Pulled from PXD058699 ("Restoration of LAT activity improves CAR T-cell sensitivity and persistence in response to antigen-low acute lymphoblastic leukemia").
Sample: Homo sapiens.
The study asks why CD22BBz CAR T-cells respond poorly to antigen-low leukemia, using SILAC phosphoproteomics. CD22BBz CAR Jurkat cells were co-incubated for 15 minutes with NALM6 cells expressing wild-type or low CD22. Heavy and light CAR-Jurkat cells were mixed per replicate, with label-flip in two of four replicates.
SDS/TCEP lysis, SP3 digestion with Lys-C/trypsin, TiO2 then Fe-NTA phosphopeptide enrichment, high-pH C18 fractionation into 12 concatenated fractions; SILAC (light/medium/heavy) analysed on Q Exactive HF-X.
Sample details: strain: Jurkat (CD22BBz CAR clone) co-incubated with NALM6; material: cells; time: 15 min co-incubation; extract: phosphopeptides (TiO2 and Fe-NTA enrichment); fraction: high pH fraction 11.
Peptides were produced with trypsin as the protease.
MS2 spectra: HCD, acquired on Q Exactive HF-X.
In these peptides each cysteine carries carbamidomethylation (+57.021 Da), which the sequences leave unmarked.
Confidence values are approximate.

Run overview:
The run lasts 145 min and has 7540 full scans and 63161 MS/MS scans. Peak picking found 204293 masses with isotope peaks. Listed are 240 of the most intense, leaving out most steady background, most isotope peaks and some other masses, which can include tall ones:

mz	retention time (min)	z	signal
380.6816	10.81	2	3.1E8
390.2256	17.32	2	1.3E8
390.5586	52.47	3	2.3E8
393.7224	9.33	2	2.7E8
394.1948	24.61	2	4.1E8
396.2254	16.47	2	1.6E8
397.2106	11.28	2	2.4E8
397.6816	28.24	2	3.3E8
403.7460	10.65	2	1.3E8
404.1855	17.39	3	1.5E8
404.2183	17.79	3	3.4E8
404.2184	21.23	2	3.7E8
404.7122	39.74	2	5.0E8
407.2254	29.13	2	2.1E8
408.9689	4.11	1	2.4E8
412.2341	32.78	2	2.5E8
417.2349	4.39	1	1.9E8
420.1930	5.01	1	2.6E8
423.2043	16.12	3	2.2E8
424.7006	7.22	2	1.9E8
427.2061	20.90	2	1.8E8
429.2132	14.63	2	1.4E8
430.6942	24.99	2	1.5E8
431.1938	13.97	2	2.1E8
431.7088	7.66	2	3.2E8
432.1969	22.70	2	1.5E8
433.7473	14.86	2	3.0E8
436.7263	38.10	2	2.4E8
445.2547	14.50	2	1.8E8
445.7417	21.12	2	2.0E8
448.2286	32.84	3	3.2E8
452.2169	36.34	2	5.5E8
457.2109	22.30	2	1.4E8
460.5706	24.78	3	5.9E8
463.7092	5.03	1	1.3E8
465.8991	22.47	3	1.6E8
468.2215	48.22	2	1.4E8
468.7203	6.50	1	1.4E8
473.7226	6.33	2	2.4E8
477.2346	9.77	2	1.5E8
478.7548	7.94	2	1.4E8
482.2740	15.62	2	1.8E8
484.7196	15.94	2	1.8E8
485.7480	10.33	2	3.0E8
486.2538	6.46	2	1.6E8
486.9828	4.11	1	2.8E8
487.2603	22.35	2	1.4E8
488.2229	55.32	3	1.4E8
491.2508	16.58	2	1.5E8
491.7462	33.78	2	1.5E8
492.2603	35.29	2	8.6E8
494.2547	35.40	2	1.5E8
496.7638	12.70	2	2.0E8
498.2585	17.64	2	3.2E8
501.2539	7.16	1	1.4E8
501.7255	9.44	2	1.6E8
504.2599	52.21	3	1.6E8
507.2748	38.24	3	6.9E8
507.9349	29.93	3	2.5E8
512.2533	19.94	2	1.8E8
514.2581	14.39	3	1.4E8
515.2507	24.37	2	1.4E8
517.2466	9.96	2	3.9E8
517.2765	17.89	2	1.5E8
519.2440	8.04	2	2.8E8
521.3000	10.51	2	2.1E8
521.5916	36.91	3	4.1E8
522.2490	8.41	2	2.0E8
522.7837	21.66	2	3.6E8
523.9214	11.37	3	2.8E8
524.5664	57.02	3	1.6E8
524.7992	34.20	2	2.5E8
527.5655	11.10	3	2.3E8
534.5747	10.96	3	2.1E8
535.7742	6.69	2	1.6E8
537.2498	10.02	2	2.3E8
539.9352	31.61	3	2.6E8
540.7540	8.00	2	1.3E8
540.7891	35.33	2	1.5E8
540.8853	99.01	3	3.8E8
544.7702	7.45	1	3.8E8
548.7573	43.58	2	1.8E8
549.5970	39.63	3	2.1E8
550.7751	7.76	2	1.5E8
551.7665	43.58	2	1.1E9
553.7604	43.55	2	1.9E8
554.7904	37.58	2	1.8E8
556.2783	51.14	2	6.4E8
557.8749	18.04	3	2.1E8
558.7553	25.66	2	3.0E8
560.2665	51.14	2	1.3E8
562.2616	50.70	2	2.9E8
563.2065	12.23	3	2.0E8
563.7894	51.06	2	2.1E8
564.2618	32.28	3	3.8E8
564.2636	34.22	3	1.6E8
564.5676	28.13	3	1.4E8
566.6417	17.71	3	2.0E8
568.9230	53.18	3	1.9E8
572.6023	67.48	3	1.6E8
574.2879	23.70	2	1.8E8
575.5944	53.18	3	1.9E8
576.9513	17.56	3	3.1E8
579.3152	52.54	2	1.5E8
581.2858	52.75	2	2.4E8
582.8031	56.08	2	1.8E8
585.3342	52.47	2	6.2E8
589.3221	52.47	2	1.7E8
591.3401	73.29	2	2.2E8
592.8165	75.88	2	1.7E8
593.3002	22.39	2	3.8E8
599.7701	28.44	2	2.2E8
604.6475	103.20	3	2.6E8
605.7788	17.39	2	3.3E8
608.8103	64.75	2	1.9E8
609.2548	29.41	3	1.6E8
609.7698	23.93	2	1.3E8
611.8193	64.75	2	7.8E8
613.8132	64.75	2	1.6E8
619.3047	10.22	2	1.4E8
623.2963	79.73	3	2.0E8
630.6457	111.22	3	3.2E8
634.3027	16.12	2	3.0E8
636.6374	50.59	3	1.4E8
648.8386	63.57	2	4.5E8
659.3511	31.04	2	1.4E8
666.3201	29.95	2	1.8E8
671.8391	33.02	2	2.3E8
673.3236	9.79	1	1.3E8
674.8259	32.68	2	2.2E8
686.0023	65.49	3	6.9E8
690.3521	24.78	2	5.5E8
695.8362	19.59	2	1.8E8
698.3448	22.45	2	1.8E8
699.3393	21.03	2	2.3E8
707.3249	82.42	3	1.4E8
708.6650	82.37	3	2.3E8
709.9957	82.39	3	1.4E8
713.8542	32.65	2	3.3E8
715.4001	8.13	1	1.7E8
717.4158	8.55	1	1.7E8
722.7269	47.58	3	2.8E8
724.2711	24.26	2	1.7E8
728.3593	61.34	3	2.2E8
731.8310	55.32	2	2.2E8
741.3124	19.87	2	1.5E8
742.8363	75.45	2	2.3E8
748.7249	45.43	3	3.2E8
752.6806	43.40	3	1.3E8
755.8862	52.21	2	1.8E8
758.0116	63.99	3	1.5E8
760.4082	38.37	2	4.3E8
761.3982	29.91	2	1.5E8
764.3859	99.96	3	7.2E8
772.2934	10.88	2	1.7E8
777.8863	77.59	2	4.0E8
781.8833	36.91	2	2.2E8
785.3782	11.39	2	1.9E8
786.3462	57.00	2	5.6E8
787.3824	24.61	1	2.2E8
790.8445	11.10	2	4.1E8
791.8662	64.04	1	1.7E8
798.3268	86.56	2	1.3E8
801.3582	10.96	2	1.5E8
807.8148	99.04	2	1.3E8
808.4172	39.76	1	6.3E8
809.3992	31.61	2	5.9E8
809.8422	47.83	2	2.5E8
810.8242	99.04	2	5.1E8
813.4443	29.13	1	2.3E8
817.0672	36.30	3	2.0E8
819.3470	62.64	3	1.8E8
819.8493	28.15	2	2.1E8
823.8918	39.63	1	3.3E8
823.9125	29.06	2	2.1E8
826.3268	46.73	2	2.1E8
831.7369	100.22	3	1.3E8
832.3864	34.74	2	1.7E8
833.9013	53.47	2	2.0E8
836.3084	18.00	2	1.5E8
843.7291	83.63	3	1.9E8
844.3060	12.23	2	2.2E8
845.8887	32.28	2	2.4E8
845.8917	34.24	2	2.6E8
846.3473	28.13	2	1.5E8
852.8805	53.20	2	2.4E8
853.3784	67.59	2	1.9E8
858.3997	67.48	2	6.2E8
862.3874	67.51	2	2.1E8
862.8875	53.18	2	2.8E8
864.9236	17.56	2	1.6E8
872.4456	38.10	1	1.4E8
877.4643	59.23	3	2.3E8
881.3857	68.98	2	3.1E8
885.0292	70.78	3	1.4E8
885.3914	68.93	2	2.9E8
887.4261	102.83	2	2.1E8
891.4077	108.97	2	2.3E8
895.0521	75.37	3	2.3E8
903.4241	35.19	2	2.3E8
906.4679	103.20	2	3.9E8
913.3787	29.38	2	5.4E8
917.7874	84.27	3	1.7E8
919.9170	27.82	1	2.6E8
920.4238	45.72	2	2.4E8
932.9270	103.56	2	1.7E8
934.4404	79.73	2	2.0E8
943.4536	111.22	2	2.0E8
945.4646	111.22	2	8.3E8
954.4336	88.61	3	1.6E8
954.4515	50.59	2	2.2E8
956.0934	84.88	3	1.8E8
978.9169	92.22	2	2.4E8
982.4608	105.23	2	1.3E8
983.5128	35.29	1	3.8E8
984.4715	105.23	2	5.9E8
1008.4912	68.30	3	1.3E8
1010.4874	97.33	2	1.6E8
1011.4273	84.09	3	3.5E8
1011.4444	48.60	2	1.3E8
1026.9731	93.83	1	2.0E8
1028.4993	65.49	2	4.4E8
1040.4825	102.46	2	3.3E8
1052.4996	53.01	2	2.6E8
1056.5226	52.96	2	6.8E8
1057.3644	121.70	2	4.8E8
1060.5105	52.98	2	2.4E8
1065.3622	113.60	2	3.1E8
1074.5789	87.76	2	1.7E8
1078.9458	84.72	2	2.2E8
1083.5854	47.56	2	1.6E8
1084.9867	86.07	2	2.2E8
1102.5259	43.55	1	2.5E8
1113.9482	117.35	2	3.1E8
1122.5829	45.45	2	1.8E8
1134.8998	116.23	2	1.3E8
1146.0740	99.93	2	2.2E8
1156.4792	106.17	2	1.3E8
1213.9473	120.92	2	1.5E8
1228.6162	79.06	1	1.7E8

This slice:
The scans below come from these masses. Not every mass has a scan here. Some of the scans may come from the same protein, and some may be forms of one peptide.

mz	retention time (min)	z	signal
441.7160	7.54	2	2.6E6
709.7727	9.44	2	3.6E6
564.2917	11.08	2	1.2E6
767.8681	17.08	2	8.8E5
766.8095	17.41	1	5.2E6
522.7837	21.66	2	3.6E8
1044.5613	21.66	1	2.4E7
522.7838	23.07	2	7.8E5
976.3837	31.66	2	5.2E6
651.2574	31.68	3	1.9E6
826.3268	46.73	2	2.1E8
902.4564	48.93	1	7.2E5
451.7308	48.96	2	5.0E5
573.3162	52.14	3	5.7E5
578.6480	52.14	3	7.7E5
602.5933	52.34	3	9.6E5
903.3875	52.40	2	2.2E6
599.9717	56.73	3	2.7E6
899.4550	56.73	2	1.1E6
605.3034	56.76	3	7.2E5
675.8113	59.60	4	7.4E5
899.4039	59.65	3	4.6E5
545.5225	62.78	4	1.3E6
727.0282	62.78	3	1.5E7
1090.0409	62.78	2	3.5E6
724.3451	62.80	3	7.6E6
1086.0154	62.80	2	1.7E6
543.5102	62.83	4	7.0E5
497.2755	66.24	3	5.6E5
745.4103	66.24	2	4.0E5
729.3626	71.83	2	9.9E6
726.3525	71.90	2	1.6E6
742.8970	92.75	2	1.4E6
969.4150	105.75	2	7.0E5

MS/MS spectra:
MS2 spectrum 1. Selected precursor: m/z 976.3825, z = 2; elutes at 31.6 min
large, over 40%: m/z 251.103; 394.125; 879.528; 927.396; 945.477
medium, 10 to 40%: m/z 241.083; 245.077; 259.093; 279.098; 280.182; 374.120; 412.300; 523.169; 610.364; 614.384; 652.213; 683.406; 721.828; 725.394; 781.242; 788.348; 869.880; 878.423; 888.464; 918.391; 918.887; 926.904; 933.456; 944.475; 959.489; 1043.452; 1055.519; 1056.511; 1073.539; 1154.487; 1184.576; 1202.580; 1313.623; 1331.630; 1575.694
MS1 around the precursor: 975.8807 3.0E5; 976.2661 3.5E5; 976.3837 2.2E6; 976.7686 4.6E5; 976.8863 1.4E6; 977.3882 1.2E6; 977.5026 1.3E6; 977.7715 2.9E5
Sequence: DYDEEEQGYDS[+79.9663]EK[+4.0251]EK[+4.0251]
Confidence: near certain
Other candidates: none found
Protein: Serine/arginine-rich splicing factor 11 (SRSF11, Q05519)
Assignments: 241.083 is internal EE-H2O; 245.077 is internal DE; 251.103 is a2; 259.093 is internal EE; 279.098 is b2; 280.182 is y2; 374.120 is internal DEE; 394.125 is b3; 412.300 is y3; 523.169 is b4; 610.364 is y5-H3PO4; 652.213 is b5; 725.394 is y6-H3PO4; 781.242 is b6; 788.348 is y13-H3PO4²⁺; 869.880 is y14-H3PO4²⁺; 888.464 is y7-H3PO4; 918.887 is y14²⁺; 927.396 is parent-H3PO4²⁺; 945.477 is y8-H3PO4; 1043.452 is y8; 1073.539 is y9-H3PO4; 1154.487 is y9-NH3; 1202.580 is y10-H3PO4; 1331.630 is y11-H3PO4; 1575.694 is y13-H3PO4

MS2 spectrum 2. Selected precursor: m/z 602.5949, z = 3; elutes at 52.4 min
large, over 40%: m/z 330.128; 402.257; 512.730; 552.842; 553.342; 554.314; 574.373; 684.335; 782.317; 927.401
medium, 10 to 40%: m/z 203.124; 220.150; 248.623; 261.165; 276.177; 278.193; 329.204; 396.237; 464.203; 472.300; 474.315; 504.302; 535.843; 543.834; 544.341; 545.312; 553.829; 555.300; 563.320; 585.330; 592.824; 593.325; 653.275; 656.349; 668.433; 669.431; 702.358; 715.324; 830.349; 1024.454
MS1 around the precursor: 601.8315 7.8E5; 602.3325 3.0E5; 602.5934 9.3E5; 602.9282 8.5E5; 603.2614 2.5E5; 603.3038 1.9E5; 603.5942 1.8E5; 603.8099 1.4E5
Sequence: R[+6.0201]S[+79.9663]PPEEPPDFCCPK[+4.0251]
Confidence: near certain
Other candidates: none found
Protein: NF-kappa-B essential modulator (IKBKG, Q9Y6K9)
Assignments: 329.204 is b3-H3PO4; 330.128 is b2; 464.203 is y7²⁺; 512.730 is y8²⁺; 555.300 is b5-H3PO4; 653.275 is b5; 684.335 is b6-H3PO4; 715.324 is y5; 782.317 is b6; 830.349 is y6; 927.401 is y7; 1024.454 is y8

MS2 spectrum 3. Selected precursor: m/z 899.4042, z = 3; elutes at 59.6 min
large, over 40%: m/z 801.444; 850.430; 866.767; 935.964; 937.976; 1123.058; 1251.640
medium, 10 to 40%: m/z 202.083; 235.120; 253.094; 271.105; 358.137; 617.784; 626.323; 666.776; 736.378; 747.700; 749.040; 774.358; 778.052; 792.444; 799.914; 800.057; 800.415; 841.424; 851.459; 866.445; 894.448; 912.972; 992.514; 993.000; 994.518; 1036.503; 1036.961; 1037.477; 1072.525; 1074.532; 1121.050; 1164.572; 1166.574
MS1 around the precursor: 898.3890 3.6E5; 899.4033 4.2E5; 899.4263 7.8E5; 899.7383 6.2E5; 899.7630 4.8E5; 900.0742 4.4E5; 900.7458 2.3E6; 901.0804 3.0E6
Sequence: NSS[+79.9663]SPCISGTTHTLHDSSVASIETK
Confidence: toss-up
Other candidates: NSSS[+79.9663]PCISGTTHTLHDSSVASIETK (long shot); NS[+79.9663]SSPCISGTTHTLHDSSVASIETK (long shot)
These differ only in where the modification sits.
Protein: Protein DOP1A (DOP1A, Q5JWR5)
Assignments, assuming the first: 202.083 is b2; 271.105 is b3-H3PO4; 358.137 is b4-H3PO4; 935.964 is y18²⁺; 992.514 is y19²⁺; 1036.503 is y10; 1072.525 is y20²⁺; 1121.050 is y21²⁺; 1164.572 is y22²⁺

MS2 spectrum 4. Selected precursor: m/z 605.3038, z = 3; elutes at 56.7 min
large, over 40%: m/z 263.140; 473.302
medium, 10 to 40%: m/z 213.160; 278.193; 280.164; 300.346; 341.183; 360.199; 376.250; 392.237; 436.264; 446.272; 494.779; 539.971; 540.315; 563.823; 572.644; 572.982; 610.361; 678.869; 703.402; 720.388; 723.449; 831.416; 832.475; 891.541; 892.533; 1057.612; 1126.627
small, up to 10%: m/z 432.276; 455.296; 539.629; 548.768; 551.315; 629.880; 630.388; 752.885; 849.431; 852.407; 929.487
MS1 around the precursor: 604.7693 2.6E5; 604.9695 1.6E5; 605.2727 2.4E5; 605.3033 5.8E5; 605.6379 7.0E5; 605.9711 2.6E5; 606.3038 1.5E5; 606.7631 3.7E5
Sequence: VLM[+15.9949]K[+4.0251]S[+79.9663]PS[+79.9663]PALHPPQK[+4.0251]
Confidence: near certain
Other candidates: none found
Protein: 3'-5' RNA helicase YTHDC2 (YTHDC2, Q9H6S0)
Assignments: 213.160 is b2; 360.199 is b3; 376.250 is y3; 446.272 is y8²⁺; 455.296 is y4-H2O; 473.302 is y4; 572.644 is parent-H3PO4³⁺; 572.982 is parent-H3PO4³⁺ M+1; 610.361 is y5; 678.869 is y12-H3PO4²⁺; 723.449 is y6; 891.541 is y8; 1057.612 is y10-H3PO4

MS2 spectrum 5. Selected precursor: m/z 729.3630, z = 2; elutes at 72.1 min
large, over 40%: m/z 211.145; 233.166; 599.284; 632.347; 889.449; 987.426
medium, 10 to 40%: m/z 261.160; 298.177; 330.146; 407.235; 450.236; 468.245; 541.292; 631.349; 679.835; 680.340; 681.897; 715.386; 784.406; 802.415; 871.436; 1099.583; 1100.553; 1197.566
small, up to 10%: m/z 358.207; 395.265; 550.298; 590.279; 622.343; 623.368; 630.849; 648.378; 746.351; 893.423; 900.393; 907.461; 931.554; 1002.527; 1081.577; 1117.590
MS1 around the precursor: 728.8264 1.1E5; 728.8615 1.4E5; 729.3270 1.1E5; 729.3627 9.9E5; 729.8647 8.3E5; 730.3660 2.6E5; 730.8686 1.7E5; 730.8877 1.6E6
Sequence: FLPISST[+79.9663]PQPER[+6.0201]
Confidence: very likely
Other candidates: none found
Protein: Protein spire homolog 1 (SPIRE1, Q08AE8)
Assignments: 211.145 is internal LP; 233.166 is a2; 261.160 is b2; 298.177 is internal PIS; 407.235 is y3; 550.298 is y10-H3PO4²⁺; 590.279 is y10-H2O²⁺; 599.284 is y10²⁺; 632.347 is y5; 715.386 is y6-H3PO4; 802.415 is y7-H3PO4; 889.449 is y8-H3PO4; 900.393 is y7; 987.426 is y8; 1002.527 is y9-H3PO4; 1099.583 is y10-H3PO4; 1197.566 is y10

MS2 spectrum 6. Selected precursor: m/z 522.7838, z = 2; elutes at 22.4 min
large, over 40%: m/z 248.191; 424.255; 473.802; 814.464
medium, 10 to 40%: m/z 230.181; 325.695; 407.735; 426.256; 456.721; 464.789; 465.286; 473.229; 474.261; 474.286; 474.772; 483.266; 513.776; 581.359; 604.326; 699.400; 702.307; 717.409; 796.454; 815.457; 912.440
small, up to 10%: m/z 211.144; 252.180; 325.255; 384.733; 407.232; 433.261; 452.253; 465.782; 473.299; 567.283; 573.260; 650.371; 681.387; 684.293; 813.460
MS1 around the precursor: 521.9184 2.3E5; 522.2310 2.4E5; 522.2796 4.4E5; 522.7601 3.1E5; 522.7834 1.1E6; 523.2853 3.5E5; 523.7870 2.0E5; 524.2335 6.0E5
Sequence: K[+4.0251]PIETGS[+79.9663]PK[+4.0251]
Confidence: very likely
Other candidates: none found
Protein: Serine/arginine-rich splicing factor 11 (SRSF11, Q05519)
Assignments: 211.144 is internal PI; 230.181 is b2; 248.191 is y2; 325.255 is b3-H2O; 407.735 is y8-H3PO4²⁺; 456.721 is y8²⁺; 513.776 is parent-H2O²⁺; 573.260 is y5; 604.326 is y6-H3PO4; 684.293 is y6-H2O; 699.400 is b7-H3PO4; 702.307 is y6; 717.409 is y7-H3PO4; 796.454 is b8-H3PO4; 814.464 is y8-H3PO4; 912.440 is y8

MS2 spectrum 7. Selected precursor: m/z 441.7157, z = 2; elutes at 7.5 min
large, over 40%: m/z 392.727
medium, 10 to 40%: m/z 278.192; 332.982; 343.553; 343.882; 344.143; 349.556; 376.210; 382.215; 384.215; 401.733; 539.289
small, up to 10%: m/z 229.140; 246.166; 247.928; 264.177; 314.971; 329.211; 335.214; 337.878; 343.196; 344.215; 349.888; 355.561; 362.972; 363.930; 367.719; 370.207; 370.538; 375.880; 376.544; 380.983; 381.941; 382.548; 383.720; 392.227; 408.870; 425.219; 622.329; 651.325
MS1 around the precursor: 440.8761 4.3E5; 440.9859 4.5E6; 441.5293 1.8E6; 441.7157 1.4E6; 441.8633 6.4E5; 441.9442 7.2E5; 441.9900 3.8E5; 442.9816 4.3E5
Sequence: none found

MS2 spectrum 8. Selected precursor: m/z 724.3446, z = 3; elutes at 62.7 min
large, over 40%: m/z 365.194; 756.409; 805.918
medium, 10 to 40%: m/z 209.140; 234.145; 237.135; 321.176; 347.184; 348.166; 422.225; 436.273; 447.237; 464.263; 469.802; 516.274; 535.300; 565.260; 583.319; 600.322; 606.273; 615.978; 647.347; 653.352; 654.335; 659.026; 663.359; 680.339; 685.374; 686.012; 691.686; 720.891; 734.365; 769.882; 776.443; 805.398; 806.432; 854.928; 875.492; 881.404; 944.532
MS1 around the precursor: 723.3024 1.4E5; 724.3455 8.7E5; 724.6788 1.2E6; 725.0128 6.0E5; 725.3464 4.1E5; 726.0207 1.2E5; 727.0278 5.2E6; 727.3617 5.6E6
Sequence: LNHVAAGLVS[+79.9663]PSLKS[+79.9663]DTSSK
Confidence: very likely
Other candidates: LNHVAAGLVS[+79.9663]PS[+79.9663]LKSDTSSK (long shot)
These differ only in where the modification sits.
Protein: Serine/arginine-rich splicing factor 11 (SRSF11, Q05519)
Assignments, assuming the first: 209.140 is internal HV-CO; 234.145 is y2; 237.135 is internal HV; 321.176 is y3; 347.184 is b3-H2O; 348.166 is b3-NH3; 365.194 is b3; 422.225 is y4; 447.237 is b4-NH3; 464.263 is b4; 516.274 is y10-H3PO4²⁺; 535.300 is b5; 565.260 is y10²⁺; 606.273 is y6-H3PO4; 663.359 is b7; 691.686 is parent-H3PO4³⁺; 734.365 is y7-H3PO4; 769.882 is y15-H3PO4²⁺; 776.443 is b8; 805.398 is y16-H3PO4²⁺; 854.928 is y17-H3PO4²⁺; 944.532 is b10-H3PO4

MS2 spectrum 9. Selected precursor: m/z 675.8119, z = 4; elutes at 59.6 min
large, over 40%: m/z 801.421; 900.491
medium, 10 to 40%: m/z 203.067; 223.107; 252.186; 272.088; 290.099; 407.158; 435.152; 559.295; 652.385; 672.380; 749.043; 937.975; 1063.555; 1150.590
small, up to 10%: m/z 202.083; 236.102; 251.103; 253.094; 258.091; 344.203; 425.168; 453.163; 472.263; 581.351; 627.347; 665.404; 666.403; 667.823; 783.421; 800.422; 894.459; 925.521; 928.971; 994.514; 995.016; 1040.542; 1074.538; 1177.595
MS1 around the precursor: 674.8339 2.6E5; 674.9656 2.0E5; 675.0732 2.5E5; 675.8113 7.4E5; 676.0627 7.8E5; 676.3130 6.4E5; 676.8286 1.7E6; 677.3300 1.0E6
Sequence: NSSS[+79.9663]PCISGTTHTLHDSSVASIETK[+4.0251]
Confidence: likely
Other candidates: NSS[+79.9663]SPCISGTTHTLHDSSVASIETK[+4.0251] (long shot)
These differ only in where the modification sits.
Protein: Protein DOP1A (DOP1A, Q5JWR5)
Assignments, assuming the first: 202.083 is b2; 252.186 is y2; 272.088 is b3-NH3; 290.099 is internal DSS; 581.351 is y5; 652.385 is y6; 749.043 is y21³⁺; 894.459 is y17²⁺; 925.521 is y9; 928.971 is y18-H2O²⁺; 937.975 is y18²⁺; 994.514 is y19²⁺; 995.016 is y19²⁺ M+1; 1040.542 is y10; 1074.538 is y20²⁺; 1177.595 is y11

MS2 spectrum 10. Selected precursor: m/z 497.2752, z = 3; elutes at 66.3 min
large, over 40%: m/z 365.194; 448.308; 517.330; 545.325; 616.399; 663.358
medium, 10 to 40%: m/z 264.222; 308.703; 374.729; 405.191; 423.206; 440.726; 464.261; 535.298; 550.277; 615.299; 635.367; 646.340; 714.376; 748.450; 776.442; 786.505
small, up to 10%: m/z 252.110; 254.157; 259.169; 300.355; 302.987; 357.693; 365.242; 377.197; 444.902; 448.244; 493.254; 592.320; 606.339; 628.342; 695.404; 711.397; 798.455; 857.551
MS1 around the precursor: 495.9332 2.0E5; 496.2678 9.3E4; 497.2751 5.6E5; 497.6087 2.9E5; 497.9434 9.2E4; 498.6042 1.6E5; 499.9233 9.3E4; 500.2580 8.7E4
Compared with scan 8, this peptide measures about 681.21 Da lighter. Recurring here: that scan's b3, b4, b5, b7 and b8.
Sequence: LNHVAAGLVS[+79.9663]PSLK[+4.0251]
Confidence: near certain
Other candidates: none found
Protein: Serine/arginine-rich splicing factor 11 (SRSF11, Q05519)
Assignments: 252.110 is internal NH; 259.169 is y5-H3PO4²⁺; 264.222 is y2; 308.703 is y6-H3PO4²⁺; 357.693 is y6²⁺; 365.194 is b3; 365.242 is y7-H3PO4²⁺; 448.308 is y4; 464.261 is b4; 517.330 is y5-H3PO4; 535.298 is b5; 606.339 is b6; 615.299 is y5; 616.399 is y6-H3PO4; 635.367 is a7; 663.358 is b7; 714.376 is y6; 748.450 is a8; 776.442 is b8; 786.505 is y8-H3PO4

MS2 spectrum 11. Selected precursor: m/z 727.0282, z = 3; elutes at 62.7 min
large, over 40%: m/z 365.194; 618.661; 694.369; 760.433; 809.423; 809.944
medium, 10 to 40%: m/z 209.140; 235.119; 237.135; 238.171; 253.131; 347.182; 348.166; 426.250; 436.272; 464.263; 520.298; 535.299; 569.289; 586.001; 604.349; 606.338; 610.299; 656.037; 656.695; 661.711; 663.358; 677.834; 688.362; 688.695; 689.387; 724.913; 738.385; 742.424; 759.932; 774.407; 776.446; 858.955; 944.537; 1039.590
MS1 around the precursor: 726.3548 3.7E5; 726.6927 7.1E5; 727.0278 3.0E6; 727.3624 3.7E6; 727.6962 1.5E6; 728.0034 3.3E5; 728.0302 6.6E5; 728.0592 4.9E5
Relative to scan 8, the neutral mass is about 8.05 Da heavier. The peaks in common include that scan's b3, b4, b5, b7 and b8. Moved by the same mass, divided by the ion's charge: that scan's y10²⁺ to 569.289.
Sequence: LNHVAAGLVS[+79.9663]PS[+79.9663]LK[+4.0251]SDTSSK[+4.0251]
Confidence: likely
Other candidates: LNHVAAGLVS[+79.9663]PSLK[+4.0251]S[+79.9663]DTSSK[+4.0251] (long shot)
These differ only in where the modification sits.
Protein: Serine/arginine-rich splicing factor 11 (SRSF11, Q05519)
Assignments, assuming the first: 209.140 is internal HV-CO; 237.135 is internal HV; 238.171 is y2; 347.182 is b3-H2O; 348.166 is b3-NH3; 365.194 is b3; 426.250 is y4; 464.263 is b4; 520.298 is y10-H3PO4²⁺; 535.299 is b5; 569.289 is y10²⁺; 606.338 is b6; 610.299 is y6-H2O; 663.358 is b7; 694.369 is parent-H3PO4³⁺; 738.385 is y14-H3PO4²⁺; 742.424 is y7-H2O; 760.433 is y7; 776.446 is b8; 809.423 is y16-H3PO4²⁺; 858.955 is y17-H3PO4²⁺; 944.537 is b10-H3PO4; 1039.590 is y10-H3PO4

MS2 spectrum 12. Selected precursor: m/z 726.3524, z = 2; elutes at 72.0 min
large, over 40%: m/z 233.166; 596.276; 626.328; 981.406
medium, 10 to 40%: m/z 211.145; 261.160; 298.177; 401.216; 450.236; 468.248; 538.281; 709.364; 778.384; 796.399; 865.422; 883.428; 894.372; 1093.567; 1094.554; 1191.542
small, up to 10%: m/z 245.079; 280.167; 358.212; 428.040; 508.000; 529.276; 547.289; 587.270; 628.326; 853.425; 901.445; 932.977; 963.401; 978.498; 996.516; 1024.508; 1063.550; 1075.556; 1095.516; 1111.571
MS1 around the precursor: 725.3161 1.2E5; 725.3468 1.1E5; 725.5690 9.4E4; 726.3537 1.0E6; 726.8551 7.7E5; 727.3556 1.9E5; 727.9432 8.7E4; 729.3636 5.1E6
Relative to scan 5, this peptide measures about 6.02 Da lighter. Shared peaks include scan 5's b2. Moved by the same mass: scan 5's y3 to 401.216, y5 to 626.328, y7 to 894.372, y8 to 981.406, y10 to 1191.542.
Sequence: FLPISST[+79.9663]PQPER
Confidence: very likely
Other candidates: none found
Protein: Protein spire homolog 1 (SPIRE1, Q08AE8)
Assignments: 211.145 is internal LP; 233.166 is a2; 261.160 is b2; 280.167 is internal PIS-H2O; 298.177 is internal PIS; 358.212 is b3; 401.216 is y3; 529.276 is y4; 547.289 is y10-H3PO4²⁺; 587.270 is y10-H2O²⁺; 596.276 is y10²⁺; 626.328 is y5; 709.364 is y6-H3PO4; 796.399 is y7-H3PO4; 883.428 is y8-H3PO4; 894.372 is y7; 963.401 is y8-H2O; 981.406 is y8; 996.516 is y9-H3PO4; 1093.567 is y10-H3PO4; 1191.542 is y10

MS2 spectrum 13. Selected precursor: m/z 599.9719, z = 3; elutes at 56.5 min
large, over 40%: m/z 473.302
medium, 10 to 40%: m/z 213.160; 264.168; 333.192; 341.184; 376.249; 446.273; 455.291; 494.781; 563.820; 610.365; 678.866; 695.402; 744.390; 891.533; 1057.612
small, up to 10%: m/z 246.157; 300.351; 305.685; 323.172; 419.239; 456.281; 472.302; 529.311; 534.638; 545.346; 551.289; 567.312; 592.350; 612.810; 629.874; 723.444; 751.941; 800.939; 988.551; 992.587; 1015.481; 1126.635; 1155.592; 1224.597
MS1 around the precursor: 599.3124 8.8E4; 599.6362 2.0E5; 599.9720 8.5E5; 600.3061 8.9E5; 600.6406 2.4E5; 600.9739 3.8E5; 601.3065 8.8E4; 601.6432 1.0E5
Relative to scan 4, this peptide measures about 16.00 Da lighter. Recurring here: that scan's b2, y3, y4, y5, y6, y8 and y8²⁺.
Sequence: VLMK[+4.0251]S[+79.9663]PS[+79.9663]PALHPPQK[+4.0251]
Confidence: near certain
Other candidates: none found
Protein: 3'-5' RNA helicase YTHDC2 (YTHDC2, Q9H6S0)
Assignments: 213.160 is b2; 264.168 is internal MK[+4.0251]; 305.685 is y5²⁺; 323.172 is internal PPQ; 376.249 is y3; 419.239 is internal PALH; 446.273 is y8²⁺; 455.291 is y4-H2O; 456.281 is y4-NH3; 473.302 is y4; 529.311 is y10-H3PO4²⁺; 545.346 is b5-H3PO4; 567.312 is parent-H3PO4³⁺; 610.365 is y5; 612.810 is y11-H3PO4²⁺; 678.866 is y12-H3PO4²⁺; 723.444 is y6; 744.390 is y13-H3PO4²⁺; 800.939 is y14-H3PO4²⁺; 891.533 is y8; 1057.612 is y10-H3PO4; 1155.592 is y10; 1224.597 is y11-H3PO4

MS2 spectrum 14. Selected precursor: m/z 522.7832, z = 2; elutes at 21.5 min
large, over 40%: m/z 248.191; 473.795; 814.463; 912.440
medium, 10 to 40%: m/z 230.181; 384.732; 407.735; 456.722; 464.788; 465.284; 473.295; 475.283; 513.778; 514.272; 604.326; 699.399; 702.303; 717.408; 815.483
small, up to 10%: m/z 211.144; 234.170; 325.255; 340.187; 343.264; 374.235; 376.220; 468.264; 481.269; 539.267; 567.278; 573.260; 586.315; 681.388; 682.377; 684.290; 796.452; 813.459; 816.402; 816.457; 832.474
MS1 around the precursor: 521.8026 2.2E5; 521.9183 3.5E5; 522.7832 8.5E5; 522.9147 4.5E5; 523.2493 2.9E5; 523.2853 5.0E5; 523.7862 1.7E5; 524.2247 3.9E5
Same precursor as scan 6. The peaks in common include scan 6's b2, y2, y5, y6, y8 and y8²⁺.
Sequence: K[+4.0251]PIETGS[+79.9663]PK[+4.0251]
Confidence: near certain
Other candidates: none found
Protein: Serine/arginine-rich splicing factor 11 (SRSF11, Q05519)
Assignments: 211.144 is internal PI; 230.181 is b2; 248.191 is y2; 325.255 is b3-H2O; 340.187 is internal PIE; 343.264 is b3; 374.235 is y4-H3PO4; 407.735 is y8-H3PO4²⁺; 456.722 is y8²⁺; 473.795 is parent-H3PO4²⁺; 475.283 is y5-H3PO4; 513.778 is parent-H2O²⁺; 514.272 is parent-NH3²⁺; 573.260 is y5; 604.326 is y6-H3PO4; 684.290 is y6-H2O; 699.399 is b7-H3PO4; 702.303 is y6; 717.408 is y7-H3PO4; 796.452 is b8-H3PO4; 814.463 is y8-H3PO4; 912.440 is y8

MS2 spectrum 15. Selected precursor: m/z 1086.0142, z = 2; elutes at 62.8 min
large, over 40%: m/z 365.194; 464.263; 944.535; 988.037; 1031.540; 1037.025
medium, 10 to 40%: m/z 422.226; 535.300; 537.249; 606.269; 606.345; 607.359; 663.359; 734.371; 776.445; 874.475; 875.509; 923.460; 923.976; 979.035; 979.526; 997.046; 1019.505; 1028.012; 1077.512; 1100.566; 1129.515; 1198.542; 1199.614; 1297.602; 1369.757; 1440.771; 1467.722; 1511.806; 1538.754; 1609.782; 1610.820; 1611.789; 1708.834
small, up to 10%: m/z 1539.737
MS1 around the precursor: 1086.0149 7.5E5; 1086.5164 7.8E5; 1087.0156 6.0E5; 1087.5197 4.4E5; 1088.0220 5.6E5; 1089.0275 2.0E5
Same neutral mass as scan 8, in a different charge state and at about the same time. The peaks in common include scan 8's b3, b4, b5, b7, b8 and y4.
Sequence: LNHVAAGLVS[+79.9663]PSLKS[+79.9663]DTSSK
Confidence: likely
Other candidates: LNHVAAGLVS[+79.9663]PS[+79.9663]LKSDTSSK (long shot)
These differ only in where the modification sits.
Protein: Serine/arginine-rich splicing factor 11 (SRSF11, Q05519)
Assignments, assuming the first: 365.194 is b3; 422.226 is y4; 464.263 is b4; 535.300 is b5; 537.249 is y5; 606.269 is y6-H3PO4; 663.359 is b7; 734.371 is y7-H3PO4; 776.445 is b8; 875.509 is b9; 923.460 is y18-H3PO4²⁺; 944.535 is b10-H3PO4; 1031.540 is y10-H3PO4; 1037.025 is parent-H3PO4²⁺; 1129.515 is y10; 1198.542 is y11-H3PO4; 1297.602 is y12-H3PO4; 1467.722 is y14-H3PO4; 1538.754 is y15-H3PO4; 1609.782 is y16-H3PO4

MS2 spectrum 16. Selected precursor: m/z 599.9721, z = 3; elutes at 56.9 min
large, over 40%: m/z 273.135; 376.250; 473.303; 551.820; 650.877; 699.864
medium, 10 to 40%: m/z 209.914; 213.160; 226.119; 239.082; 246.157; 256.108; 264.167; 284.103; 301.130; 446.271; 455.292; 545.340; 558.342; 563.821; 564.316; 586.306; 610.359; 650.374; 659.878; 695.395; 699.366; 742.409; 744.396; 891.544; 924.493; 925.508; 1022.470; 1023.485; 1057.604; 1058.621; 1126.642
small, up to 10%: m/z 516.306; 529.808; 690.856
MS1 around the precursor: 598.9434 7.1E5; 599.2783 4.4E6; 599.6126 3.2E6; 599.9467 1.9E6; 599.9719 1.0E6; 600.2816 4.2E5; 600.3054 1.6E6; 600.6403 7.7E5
The same precursor as scan 13 and at about the same time. The peaks in common include that scan's b2, y3, y4, y5, y8 and y8²⁺.
Sequence: VLMK[+4.0251]S[+79.9663]PS[+79.9663]PALHPPQK[+4.0251]
Confidence: very likely
Other candidates: none found
Protein: 3'-5' RNA helicase YTHDC2 (YTHDC2, Q9H6S0)
Assignments: 213.160 is b2; 376.250 is y3; 446.271 is y8²⁺; 455.292 is y4-H2O; 473.303 is y4; 545.340 is b5-H3PO4; 610.359 is y5; 744.396 is y13-H3PO4²⁺; 891.544 is y8; 1057.604 is y10-H3PO4

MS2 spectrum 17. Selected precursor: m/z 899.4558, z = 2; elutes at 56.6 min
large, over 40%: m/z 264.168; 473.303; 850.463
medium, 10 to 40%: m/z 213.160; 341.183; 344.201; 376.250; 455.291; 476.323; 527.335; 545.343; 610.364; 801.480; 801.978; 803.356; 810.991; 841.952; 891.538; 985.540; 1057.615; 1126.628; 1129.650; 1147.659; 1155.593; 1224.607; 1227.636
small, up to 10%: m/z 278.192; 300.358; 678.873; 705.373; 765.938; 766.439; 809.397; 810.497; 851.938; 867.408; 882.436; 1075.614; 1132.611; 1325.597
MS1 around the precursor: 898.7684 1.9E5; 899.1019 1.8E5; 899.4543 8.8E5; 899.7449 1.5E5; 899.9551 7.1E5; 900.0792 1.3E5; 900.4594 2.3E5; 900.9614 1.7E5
The same neutral mass as scan 16, at another charge and at about the same time. The peaks in common include that scan's b2, y3, y4, y5 and y8.
Sequence: VLMK[+4.0251]S[+79.9663]PS[+79.9663]PALHPPQK[+4.0251]
Confidence: near certain
Other candidates: none found
Protein: 3'-5' RNA helicase YTHDC2 (YTHDC2, Q9H6S0)
Assignments: 213.160 is b2; 264.168 is internal MK[+4.0251]; 344.201 is b3; 376.250 is y3; 455.291 is y4-H2O; 473.303 is y4; 476.323 is b4; 545.343 is b5-H3PO4; 610.364 is y5; 678.873 is y12-H3PO4²⁺; 809.397 is b7-H3PO4; 850.463 is parent-H3PO4²⁺; 891.538 is y8; 1057.615 is y10-H3PO4; 1155.593 is y10; 1224.607 is y11-H3PO4; 1227.636 is b11-H3PO4; 1325.597 is b11

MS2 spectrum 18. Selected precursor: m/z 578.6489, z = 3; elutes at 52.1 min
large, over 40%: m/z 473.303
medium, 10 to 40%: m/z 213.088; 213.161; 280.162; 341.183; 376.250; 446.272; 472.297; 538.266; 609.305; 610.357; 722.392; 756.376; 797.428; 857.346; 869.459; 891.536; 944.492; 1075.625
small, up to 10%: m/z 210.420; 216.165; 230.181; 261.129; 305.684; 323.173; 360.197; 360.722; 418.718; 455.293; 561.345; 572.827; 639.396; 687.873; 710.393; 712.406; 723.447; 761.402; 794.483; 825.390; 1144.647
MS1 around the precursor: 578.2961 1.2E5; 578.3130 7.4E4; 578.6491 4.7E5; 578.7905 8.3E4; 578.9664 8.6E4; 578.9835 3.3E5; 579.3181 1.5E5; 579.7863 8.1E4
Compared with scan 4, the neutral mass is about 79.96 Da lighter. Shared peaks include scan 4's b2, b3, y3, y4, y5, y6, y8 and y8²⁺.
Sequence: VLM[+15.9949]K[+4.0251]S[+79.9663]PSPALHPPQK[+4.0251]
Confidence: near certain
Other candidates: none found
Protein: 3'-5' RNA helicase YTHDC2 (YTHDC2, Q9H6S0)
Assignments: 213.161 is b2; 261.129 is internal LM[+15.9949]; 280.162 is internal M[+15.9949]K[+4.0251]; 305.684 is y5²⁺; 323.173 is internal PPQ; 360.197 is b3; 376.250 is y3; 446.272 is y8²⁺; 455.293 is y4-H2O; 473.303 is y4; 561.345 is b5-H3PO4; 572.827 is y11-H3PO4²⁺; 610.357 is y5; 687.873 is y12²⁺; 712.406 is y13-H3PO4²⁺; 723.447 is y6; 756.376 is b6; 761.402 is y13²⁺; 794.483 is y7; 825.390 is b7-H2O; 891.536 is y8; 1075.625 is y10; 1144.647 is y11-H3PO4

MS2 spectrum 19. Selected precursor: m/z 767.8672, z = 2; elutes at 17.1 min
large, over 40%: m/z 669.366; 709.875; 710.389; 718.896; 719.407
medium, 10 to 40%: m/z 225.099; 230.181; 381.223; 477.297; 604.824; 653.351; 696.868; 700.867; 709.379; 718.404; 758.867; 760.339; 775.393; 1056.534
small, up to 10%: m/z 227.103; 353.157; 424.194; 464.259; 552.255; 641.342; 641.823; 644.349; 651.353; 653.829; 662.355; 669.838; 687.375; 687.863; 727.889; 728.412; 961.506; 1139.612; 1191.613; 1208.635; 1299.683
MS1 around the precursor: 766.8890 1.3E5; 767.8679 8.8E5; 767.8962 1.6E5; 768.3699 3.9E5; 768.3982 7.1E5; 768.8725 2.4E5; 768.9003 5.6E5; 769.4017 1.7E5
Sequence: HSAGLT[+79.9663]K[+4.0251]GM[+15.9949]HAYR[+6.0201]
Confidence: toss-up
Other candidates: none found
Protein: Polyamine-transporting ATPase 13A3 (ATP13A3, Q9H7F0), if the peptide is right
Assignments: 225.099 is b2; 353.157 is b4; 758.867 is parent-H2O²⁺; 1299.683 is y12-H3PO4

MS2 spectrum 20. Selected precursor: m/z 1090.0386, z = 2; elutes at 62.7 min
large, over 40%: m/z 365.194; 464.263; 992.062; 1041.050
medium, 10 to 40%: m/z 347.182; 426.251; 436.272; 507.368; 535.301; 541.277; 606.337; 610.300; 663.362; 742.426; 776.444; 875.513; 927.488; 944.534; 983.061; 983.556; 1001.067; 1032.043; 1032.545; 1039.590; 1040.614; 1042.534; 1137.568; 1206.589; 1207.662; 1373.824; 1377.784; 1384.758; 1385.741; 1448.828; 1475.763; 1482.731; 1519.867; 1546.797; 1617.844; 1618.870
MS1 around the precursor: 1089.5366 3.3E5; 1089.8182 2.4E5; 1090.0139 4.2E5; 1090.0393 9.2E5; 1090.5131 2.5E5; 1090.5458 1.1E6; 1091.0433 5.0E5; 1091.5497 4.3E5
Relative to scan 8, the neutral mass is about 8.05 Da heavier. The peaks in common include that scan's b3, b4, b5, b7 and b8.
Sequence: LNHVAAGLVS[+79.9663]PSLK[+4.0251]S[+79.9663]DTSSK[+4.0251]
Confidence: likely
Other candidates: LNHVAAGLVS[+79.9663]PS[+79.9663]LK[+4.0251]SDTSSK[+4.0251] (long shot); LNHVAAGLVS[+79.9663]PSLK[+4.0251]SDTSS[+79.9663]K[+4.0251] (long shot); LNHVAAGLVS[+79.9663]PSLK[+4.0251]SDTS[+79.9663]SK[+4.0251] (long shot)
These differ only in where the modification sits.
Protein: Serine/arginine-rich splicing factor 11 (SRSF11, Q05519)
Assignments, assuming the first: 347.182 is b3-H2O; 365.194 is b3; 426.251 is y4; 436.272 is a4; 464.263 is b4; 535.301 is b5; 541.277 is y5; 606.337 is b6; 610.300 is y6-H3PO4; 663.362 is b7; 742.426 is y7-H3PO4; 776.444 is b8; 875.513 is b9; 927.488 is y18-H3PO4²⁺; 944.534 is b10-H3PO4; 1039.590 is y10-H3PO4; 1041.050 is parent-H3PO4²⁺; 1137.568 is y10; 1206.589 is y11-H3PO4; 1373.824 is b14-H3PO4; 1475.763 is y14-H3PO4; 1546.797 is y15-H3PO4; 1617.844 is y16-H3PO4

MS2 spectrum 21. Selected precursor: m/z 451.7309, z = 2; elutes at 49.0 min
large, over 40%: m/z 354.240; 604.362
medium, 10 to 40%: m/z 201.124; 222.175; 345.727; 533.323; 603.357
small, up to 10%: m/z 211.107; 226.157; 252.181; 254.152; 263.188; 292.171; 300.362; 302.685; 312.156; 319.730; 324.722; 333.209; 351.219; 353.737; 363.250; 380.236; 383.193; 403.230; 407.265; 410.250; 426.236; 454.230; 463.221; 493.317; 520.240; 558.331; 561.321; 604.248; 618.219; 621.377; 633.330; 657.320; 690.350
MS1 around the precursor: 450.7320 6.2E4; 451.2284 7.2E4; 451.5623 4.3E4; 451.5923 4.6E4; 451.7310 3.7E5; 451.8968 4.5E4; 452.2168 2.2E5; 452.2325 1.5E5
Sequence: SLAS[+79.9663]IEAK[+4.0251]
Confidence: near certain
Other candidates: none found
Protein: Protein ITPRID2 (ITPRID2, P28290)
Assignments: 201.124 is b2; 222.175 is y2; 254.152 is b3-H2O; 302.685 is y6-H3PO4²⁺; 333.209 is y3-H2O; 351.219 is y3; 533.323 is y5-H3PO4; 604.362 is y6-H3PO4

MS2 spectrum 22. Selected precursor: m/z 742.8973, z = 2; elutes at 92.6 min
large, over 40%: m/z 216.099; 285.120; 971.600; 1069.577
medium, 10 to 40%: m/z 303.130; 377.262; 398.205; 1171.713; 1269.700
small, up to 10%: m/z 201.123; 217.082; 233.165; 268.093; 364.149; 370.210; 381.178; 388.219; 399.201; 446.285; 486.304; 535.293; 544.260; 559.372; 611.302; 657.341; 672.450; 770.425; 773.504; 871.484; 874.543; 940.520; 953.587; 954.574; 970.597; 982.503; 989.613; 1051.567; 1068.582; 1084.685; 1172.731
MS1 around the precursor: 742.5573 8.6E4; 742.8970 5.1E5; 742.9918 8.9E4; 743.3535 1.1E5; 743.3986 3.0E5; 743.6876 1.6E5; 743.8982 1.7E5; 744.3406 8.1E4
Sequence: SQSLPTTLLS[+79.9663]PVR[+6.0201]
Confidence: near certain
Other candidates: none found
Protein: Protein ITPRID2 (ITPRID2, P28290)
Assignments: 201.123 is internal SL; 216.099 is b2; 285.120 is b3-H2O; 303.130 is b3; 377.262 is y3; 398.205 is b4-H2O; 446.285 is y4-H3PO4; 486.304 is y9-H3PO4²⁺; 535.293 is y9²⁺; 544.260 is y4; 559.372 is y5-H3PO4; 657.341 is y5; 672.450 is y6-H3PO4; 770.425 is y6; 773.504 is y7-H3PO4; 871.484 is y7; 874.543 is y8-H3PO4; 971.600 is y9-H3PO4; 1051.567 is y9-H2O; 1069.577 is y9; 1084.685 is y10-H3PO4; 1171.713 is y11-H3PO4; 1269.700 is y11

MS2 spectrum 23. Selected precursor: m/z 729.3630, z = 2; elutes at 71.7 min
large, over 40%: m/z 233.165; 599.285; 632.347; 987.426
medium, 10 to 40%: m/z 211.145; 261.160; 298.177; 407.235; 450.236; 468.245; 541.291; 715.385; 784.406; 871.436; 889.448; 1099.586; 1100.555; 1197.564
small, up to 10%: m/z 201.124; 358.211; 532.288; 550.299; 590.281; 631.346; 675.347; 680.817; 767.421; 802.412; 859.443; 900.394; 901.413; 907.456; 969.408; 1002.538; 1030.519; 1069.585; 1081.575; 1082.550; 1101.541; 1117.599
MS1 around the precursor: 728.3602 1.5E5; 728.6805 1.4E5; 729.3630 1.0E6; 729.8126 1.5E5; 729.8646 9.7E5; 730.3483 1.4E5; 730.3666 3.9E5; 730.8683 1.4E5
The same precursor as scan 5 and at about the same time. The peaks in common include that scan's b2, y3, y5, y7, y8, y10 and y10²⁺.
Sequence: FLPISST[+79.9663]PQPER[+6.0201]
Confidence: very likely
Other candidates: none found
Protein: Protein spire homolog 1 (SPIRE1, Q08AE8)
Assignments: 201.124 is internal IS; 211.145 is internal LP; 233.165 is a2; 261.160 is b2; 298.177 is internal PIS; 358.211 is b3; 407.235 is y3; 550.299 is y10-H3PO4²⁺; 590.281 is y10-H2O²⁺; 599.285 is y10²⁺; 632.347 is y5; 715.385 is y6-H3PO4; 802.412 is y7-H3PO4; 889.448 is y8-H3PO4; 900.394 is y7; 969.408 is y8-H2O; 987.426 is y8; 1002.538 is y9-H3PO4; 1099.586 is y10-H3PO4; 1197.564 is y10

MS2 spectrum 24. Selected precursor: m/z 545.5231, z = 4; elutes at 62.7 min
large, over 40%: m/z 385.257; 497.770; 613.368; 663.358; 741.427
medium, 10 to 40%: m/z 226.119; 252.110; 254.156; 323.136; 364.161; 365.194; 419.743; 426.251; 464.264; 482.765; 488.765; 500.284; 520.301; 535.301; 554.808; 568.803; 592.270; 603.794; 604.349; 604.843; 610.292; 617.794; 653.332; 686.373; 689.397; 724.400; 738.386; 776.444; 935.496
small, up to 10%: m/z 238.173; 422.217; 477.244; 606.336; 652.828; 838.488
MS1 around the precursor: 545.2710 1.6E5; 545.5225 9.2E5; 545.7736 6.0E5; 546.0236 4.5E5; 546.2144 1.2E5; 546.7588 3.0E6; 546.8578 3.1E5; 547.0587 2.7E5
Relative to scan 8, this peptide measures about 8.05 Da heavier. Recurring here: that scan's b3, b4, b5, b7 and b8.
Sequence: LNHVAAGLVS[+79.9663]PSLK[+4.0251]S[+79.9663]DTSSK[+4.0251]
Confidence: very likely
Other candidates: none found
Protein: Serine/arginine-rich splicing factor 11 (SRSF11, Q05519)
Assignments: 238.173 is y2; 365.194 is b3; 422.217 is internal NHVA; 426.251 is y4; 464.264 is b4; 477.244 is y8²⁺; 520.301 is y10-H3PO4²⁺; 535.301 is b5; 603.794 is y11-H3PO4²⁺; 606.336 is b6; 653.332 is y12-H3PO4²⁺; 663.358 is b7; 738.386 is y14-H3PO4²⁺; 776.444 is b8

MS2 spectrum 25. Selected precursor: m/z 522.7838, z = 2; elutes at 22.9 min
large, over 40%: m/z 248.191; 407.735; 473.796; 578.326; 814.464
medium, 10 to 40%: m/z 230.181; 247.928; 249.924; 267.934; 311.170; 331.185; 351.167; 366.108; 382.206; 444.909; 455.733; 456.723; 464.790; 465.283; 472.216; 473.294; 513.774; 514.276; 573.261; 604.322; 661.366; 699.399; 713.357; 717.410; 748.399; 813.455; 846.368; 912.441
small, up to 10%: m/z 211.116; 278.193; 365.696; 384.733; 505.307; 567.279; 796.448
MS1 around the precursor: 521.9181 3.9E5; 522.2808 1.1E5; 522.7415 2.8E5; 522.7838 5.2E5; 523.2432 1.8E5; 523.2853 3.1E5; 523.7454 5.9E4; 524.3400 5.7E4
The same precursor as scan 6. Shared peaks include scan 6's b2, y2, y5, y8 and y8²⁺.
Sequence: K[+4.0251]PIETGS[+79.9663]PK[+4.0251]
Confidence: very likely
Other candidates: K[+4.0251]PIET[+79.9663]GSPK[+4.0251] (long shot)
These differ only in where the modification sits.
Protein: Serine/arginine-rich splicing factor 11 (SRSF11, Q05519)
Assignments, assuming the first: 230.181 is b2; 248.191 is y2; 407.735 is y8-H3PO4²⁺; 456.723 is y8²⁺; 472.216 is y4; 473.796 is parent-H3PO4²⁺; 513.774 is parent-H2O²⁺; 514.276 is parent-NH3²⁺; 573.261 is y5; 604.322 is y6-H3PO4; 699.399 is b7-H3PO4; 717.410 is y7-H3PO4; 796.448 is b8-H3PO4; 814.464 is y8-H3PO4; 912.441 is y8

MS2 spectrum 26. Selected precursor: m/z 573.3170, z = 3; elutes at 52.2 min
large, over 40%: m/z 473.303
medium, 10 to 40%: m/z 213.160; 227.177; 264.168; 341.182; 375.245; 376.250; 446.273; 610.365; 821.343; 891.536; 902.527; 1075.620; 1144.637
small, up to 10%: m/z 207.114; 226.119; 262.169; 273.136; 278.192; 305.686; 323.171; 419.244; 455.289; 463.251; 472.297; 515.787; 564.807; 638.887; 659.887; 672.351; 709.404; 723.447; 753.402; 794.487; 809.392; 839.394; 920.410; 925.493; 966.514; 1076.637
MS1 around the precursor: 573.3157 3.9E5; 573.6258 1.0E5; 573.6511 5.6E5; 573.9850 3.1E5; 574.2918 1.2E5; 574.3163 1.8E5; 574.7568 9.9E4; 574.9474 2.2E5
Relative to scan 13, the neutral mass is about 79.96 Da lighter. Shared peaks include scan 13's b2, y3, y4, y5, y5²⁺, y6, y8 and y8²⁺. Shifted by that mass: scan 13's y10 to 1075.620.
Sequence: VLMK[+4.0251]S[+79.9663]PSPALHPPQK[+4.0251]
Confidence: very likely
Other candidates: none found
Protein: 3'-5' RNA helicase YTHDC2 (YTHDC2, Q9H6S0)
Assignments: 213.160 is b2; 226.119 is internal PQ; 262.169 is y2-NH3; 264.168 is internal MK[+4.0251]; 305.686 is y5²⁺; 323.171 is internal PPQ; 376.250 is y3; 419.244 is internal PALH; 446.273 is y8²⁺; 473.303 is y4; 610.365 is y5; 638.887 is y12-H3PO4²⁺; 723.447 is y6; 753.402 is y13²⁺; 794.487 is y7; 809.392 is b7-H2O; 891.536 is y8; 1075.620 is y10; 1144.637 is y11-H3PO4

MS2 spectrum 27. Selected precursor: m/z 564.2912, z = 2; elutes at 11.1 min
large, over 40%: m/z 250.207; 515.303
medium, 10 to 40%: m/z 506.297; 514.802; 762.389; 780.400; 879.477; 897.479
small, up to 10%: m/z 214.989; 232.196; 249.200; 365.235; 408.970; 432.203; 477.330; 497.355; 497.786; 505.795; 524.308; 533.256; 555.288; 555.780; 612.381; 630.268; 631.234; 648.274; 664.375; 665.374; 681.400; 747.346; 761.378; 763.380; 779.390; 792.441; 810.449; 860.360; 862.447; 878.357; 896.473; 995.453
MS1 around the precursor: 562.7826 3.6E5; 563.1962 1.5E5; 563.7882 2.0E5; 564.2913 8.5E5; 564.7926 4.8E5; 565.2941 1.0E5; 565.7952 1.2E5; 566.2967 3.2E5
Sequence: K[+4.0251]SES[+79.9663]DK[+4.0251]DVK[+4.0251]
Confidence: near certain
Other candidates: none found
Protein: Serine/arginine-rich splicing factor 11 (SRSF11, Q05519)
Assignments: 232.196 is y2-H2O; 250.207 is y2; 365.235 is y3; 497.355 is y4; 515.303 is parent-H3PO4²⁺; 533.256 is b5-H3PO4; 555.288 is parent-H2O²⁺; 555.780 is parent-NH3²⁺; 612.381 is y5; 631.234 is b5; 665.374 is b6-H3PO4; 681.400 is y6-H3PO4; 761.378 is y6-H2O; 779.390 is y6; 780.400 is b7-H3PO4; 810.449 is y7-H3PO4; 860.360 is b7-H2O; 879.477 is b8-H3PO4; 897.479 is y8-H3PO4; 995.453 is y8

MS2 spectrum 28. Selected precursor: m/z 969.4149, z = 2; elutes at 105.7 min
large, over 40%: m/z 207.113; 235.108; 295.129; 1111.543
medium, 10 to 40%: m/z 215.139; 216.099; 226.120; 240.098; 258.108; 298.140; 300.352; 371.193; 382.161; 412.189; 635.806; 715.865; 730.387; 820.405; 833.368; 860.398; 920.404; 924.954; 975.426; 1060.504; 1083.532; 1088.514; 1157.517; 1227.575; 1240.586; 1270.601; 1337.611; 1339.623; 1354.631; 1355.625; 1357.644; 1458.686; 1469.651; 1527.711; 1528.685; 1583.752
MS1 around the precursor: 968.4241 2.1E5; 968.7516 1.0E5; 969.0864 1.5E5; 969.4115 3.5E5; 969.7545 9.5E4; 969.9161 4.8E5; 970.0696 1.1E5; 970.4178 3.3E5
Sequence: TS[+79.9663]SLDNEGPHPDLLSFE
Confidence: toss-up
Other candidates: TSS[+79.9663]LDNEGPHPDLLSFE (long shot); T[+79.9663]SSLDNEGPHPDLLSFE (long shot)
These differ only in where the modification sits.
Protein: Uncharacterized protein C1orf226 (C1orf226, A1L170)
Assignments, assuming the first: 258.108 is b3-H3PO4; 295.129 is y2; 371.193 is b4-H3PO4; 382.161 is y3; 820.405 is y7; 1111.543 is y10; 1240.586 is y11; 1337.611 is y12-NH3; 1354.631 is y12; 1355.625 is y12 M+1; 1458.686 is b14-H3PO4; 1469.651 is y13

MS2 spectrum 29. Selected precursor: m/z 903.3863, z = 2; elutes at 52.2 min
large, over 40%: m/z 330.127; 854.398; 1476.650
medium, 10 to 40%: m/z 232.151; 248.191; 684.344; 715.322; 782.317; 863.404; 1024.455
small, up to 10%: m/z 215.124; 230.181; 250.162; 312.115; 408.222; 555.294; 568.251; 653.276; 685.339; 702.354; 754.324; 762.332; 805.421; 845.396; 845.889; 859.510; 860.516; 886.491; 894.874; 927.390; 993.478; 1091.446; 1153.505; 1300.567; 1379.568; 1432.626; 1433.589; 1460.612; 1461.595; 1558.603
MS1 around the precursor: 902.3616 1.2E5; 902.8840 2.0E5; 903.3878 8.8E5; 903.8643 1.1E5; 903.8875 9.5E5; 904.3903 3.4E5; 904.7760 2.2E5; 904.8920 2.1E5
The same neutral mass as scan 2, in a different charge state and at about the same time. The peaks in common include scan 2's b2, b5, b6, y5, y7 and y8.
Sequence: R[+6.0201]S[+79.9663]PPEEPPDFCCPK[+4.0251]
Confidence: near certain
Other candidates: none found
Protein: NF-kappa-B essential modulator (IKBKG, Q9Y6K9)
Assignments: 230.181 is y2-H2O; 232.151 is b2-H3PO4; 248.191 is y2; 312.115 is b2-H2O; 330.127 is b2; 408.222 is y3; 555.294 is b5-H3PO4; 568.251 is y4; 653.276 is b5; 684.344 is b6-H3PO4; 715.322 is y5; 754.324 is a6; 782.317 is b6; 854.398 is parent-H3PO4²⁺; 894.874 is parent-NH3²⁺; 927.390 is y7; 993.478 is b9-H3PO4; 1024.455 is y8; 1091.446 is b9; 1153.505 is y9; 1300.567 is b11-H3PO4; 1460.612 is b12-H3PO4; 1476.650 is y12; 1558.603 is b12

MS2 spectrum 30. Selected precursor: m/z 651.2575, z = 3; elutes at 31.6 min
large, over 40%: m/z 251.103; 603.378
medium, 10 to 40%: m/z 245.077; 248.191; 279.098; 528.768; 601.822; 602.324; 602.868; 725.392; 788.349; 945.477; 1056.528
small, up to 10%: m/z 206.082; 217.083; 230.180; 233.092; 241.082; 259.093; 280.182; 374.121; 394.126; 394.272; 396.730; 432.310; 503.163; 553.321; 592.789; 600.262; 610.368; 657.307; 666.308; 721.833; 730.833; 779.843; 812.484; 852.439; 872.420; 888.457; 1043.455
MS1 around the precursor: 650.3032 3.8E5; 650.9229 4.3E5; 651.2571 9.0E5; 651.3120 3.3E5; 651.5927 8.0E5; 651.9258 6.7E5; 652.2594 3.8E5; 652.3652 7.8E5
The same neutral mass as scan 1, in a different charge state and at about the same time. The peaks in common include that scan's b2, b3, y2 and y8.
Sequence: DYDEEEQGYDS[+79.9663]EK[+4.0251]EK[+4.0251]
Confidence: near certain
Other candidates: none found
Protein: Serine/arginine-rich splicing factor 11 (SRSF11, Q05519)
Assignments: 217.083 is internal DE-CO; 241.082 is internal EE-H2O; 245.077 is internal DE; 251.103 is a2; 259.093 is internal EE; 279.098 is b2; 280.182 is y2; 374.121 is internal DEE; 394.126 is b3; 503.163 is internal DEEE; 610.368 is y5-H3PO4; 666.308 is y11-H3PO4²⁺; 725.392 is y6-H3PO4; 730.833 is y12-H3PO4²⁺; 788.349 is y13-H3PO4²⁺; 888.457 is y7-H3PO4; 945.477 is y8-H3PO4; 1043.455 is y8

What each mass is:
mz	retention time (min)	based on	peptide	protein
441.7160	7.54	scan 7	unassigned	-
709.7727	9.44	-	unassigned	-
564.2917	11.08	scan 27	K[+4.0251]SES[+79.9663]DK[+4.0251]DVK[+4.0251]	SRSF11
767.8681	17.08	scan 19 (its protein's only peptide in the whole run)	HSAGLT[+79.9663]K[+4.0251]GM[+15.9949]HAYR[+6.0201] (only a guess)	ATP13A3, if the peptide is right (rests on one peptide)
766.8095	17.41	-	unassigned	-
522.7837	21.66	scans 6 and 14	K[+4.0251]PIETGS[+79.9663]PK[+4.0251]	SRSF11
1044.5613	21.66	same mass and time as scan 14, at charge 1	K[+4.0251]PIETGS[+79.9663]PK[+4.0251]	SRSF11
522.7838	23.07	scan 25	K[+4.0251]PIETGS[+79.9663]PK[+4.0251] (site uncertain)	SRSF11
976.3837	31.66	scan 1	DYDEEEQGYDS[+79.9663]EK[+4.0251]EK[+4.0251]	SRSF11
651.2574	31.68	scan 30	DYDEEEQGYDS[+79.9663]EK[+4.0251]EK[+4.0251]	SRSF11
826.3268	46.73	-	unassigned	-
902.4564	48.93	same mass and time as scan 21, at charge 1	SLAS[+79.9663]IEAK[+4.0251]	ITPRID2
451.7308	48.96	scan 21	SLAS[+79.9663]IEAK[+4.0251]	ITPRID2
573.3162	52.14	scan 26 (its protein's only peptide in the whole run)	VLMK[+4.0251]S[+79.9663]PSPALHPPQK[+4.0251]	YTHDC2 (rests on one peptide)
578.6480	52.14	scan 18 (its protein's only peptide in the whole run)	VLM[+15.9949]K[+4.0251]S[+79.9663]PSPALHPPQK[+4.0251]	YTHDC2 (rests on one peptide)
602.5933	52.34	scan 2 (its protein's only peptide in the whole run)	R[+6.0201]S[+79.9663]PPEEPPDFCCPK[+4.0251]	IKBKG (rests on one peptide)
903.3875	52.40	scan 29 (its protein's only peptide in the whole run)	R[+6.0201]S[+79.9663]PPEEPPDFCCPK[+4.0251]	IKBKG (rests on one peptide)
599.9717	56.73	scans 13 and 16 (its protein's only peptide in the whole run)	VLMK[+4.0251]S[+79.9663]PS[+79.9663]PALHPPQK[+4.0251]	YTHDC2 (rests on one peptide)
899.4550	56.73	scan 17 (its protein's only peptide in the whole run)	VLMK[+4.0251]S[+79.9663]PS[+79.9663]PALHPPQK[+4.0251]	YTHDC2 (rests on one peptide)
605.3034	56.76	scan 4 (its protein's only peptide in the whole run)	VLM[+15.9949]K[+4.0251]S[+79.9663]PS[+79.9663]PALHPPQK[+4.0251]	YTHDC2 (rests on one peptide)
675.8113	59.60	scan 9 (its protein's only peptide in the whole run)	NSSS[+79.9663]PCISGTTHTLHDSSVASIETK[+4.0251] (site uncertain)	DOP1A (rests on one peptide)
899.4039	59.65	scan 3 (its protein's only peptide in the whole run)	NSS[+79.9663]SPCISGTTHTLHDSSVASIETK (site uncertain)	DOP1A (rests on one peptide)
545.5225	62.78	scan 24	LNHVAAGLVS[+79.9663]PSLK[+4.0251]S[+79.9663]DTSSK[+4.0251]	SRSF11
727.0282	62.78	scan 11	LNHVAAGLVS[+79.9663]PS[+79.9663]LK[+4.0251]SDTSSK[+4.0251] (site uncertain)	SRSF11
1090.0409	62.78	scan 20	LNHVAAGLVS[+79.9663]PSLK[+4.0251]S[+79.9663]DTSSK[+4.0251] (site uncertain)	SRSF11
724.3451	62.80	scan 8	LNHVAAGLVS[+79.9663]PSLKS[+79.9663]DTSSK (site uncertain)	SRSF11
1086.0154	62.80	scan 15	LNHVAAGLVS[+79.9663]PSLKS[+79.9663]DTSSK (site uncertain)	SRSF11
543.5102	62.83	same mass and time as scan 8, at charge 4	LNHVAAGLVS[+79.9663]PSLKS[+79.9663]DTSSK (site uncertain)	SRSF11
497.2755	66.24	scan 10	LNHVAAGLVS[+79.9663]PSLK[+4.0251]	SRSF11
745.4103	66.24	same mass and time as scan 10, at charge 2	LNHVAAGLVS[+79.9663]PSLK[+4.0251]	SRSF11
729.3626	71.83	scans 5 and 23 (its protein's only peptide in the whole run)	FLPISST[+79.9663]PQPER[+6.0201]	SPIRE1 (rests on one peptide)
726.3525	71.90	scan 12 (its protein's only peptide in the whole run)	FLPISST[+79.9663]PQPER	SPIRE1 (rests on one peptide)
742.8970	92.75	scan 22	SQSLPTTLLS[+79.9663]PVR[+6.0201]	ITPRID2
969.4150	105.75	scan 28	TS[+79.9663]SLDNEGPHPDLLSFE (site uncertain)	C1orf226

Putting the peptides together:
- Scans 1, 6, 8, 10, 11, 14, 15, 20, 24, 25, 27 and 30: 5 peptides of Serine/arginine-rich splicing factor 11 (SRSF11, Q05519). These scans cover residues 198-217, 411-419, 424-438 and 443-451 of its 484 residues.
- Scans 21 and 22: 2 peptides of Protein ITPRID2 (ITPRID2, P28290). These scans cover residues 665-672 and 737-749 of its 1259 residues.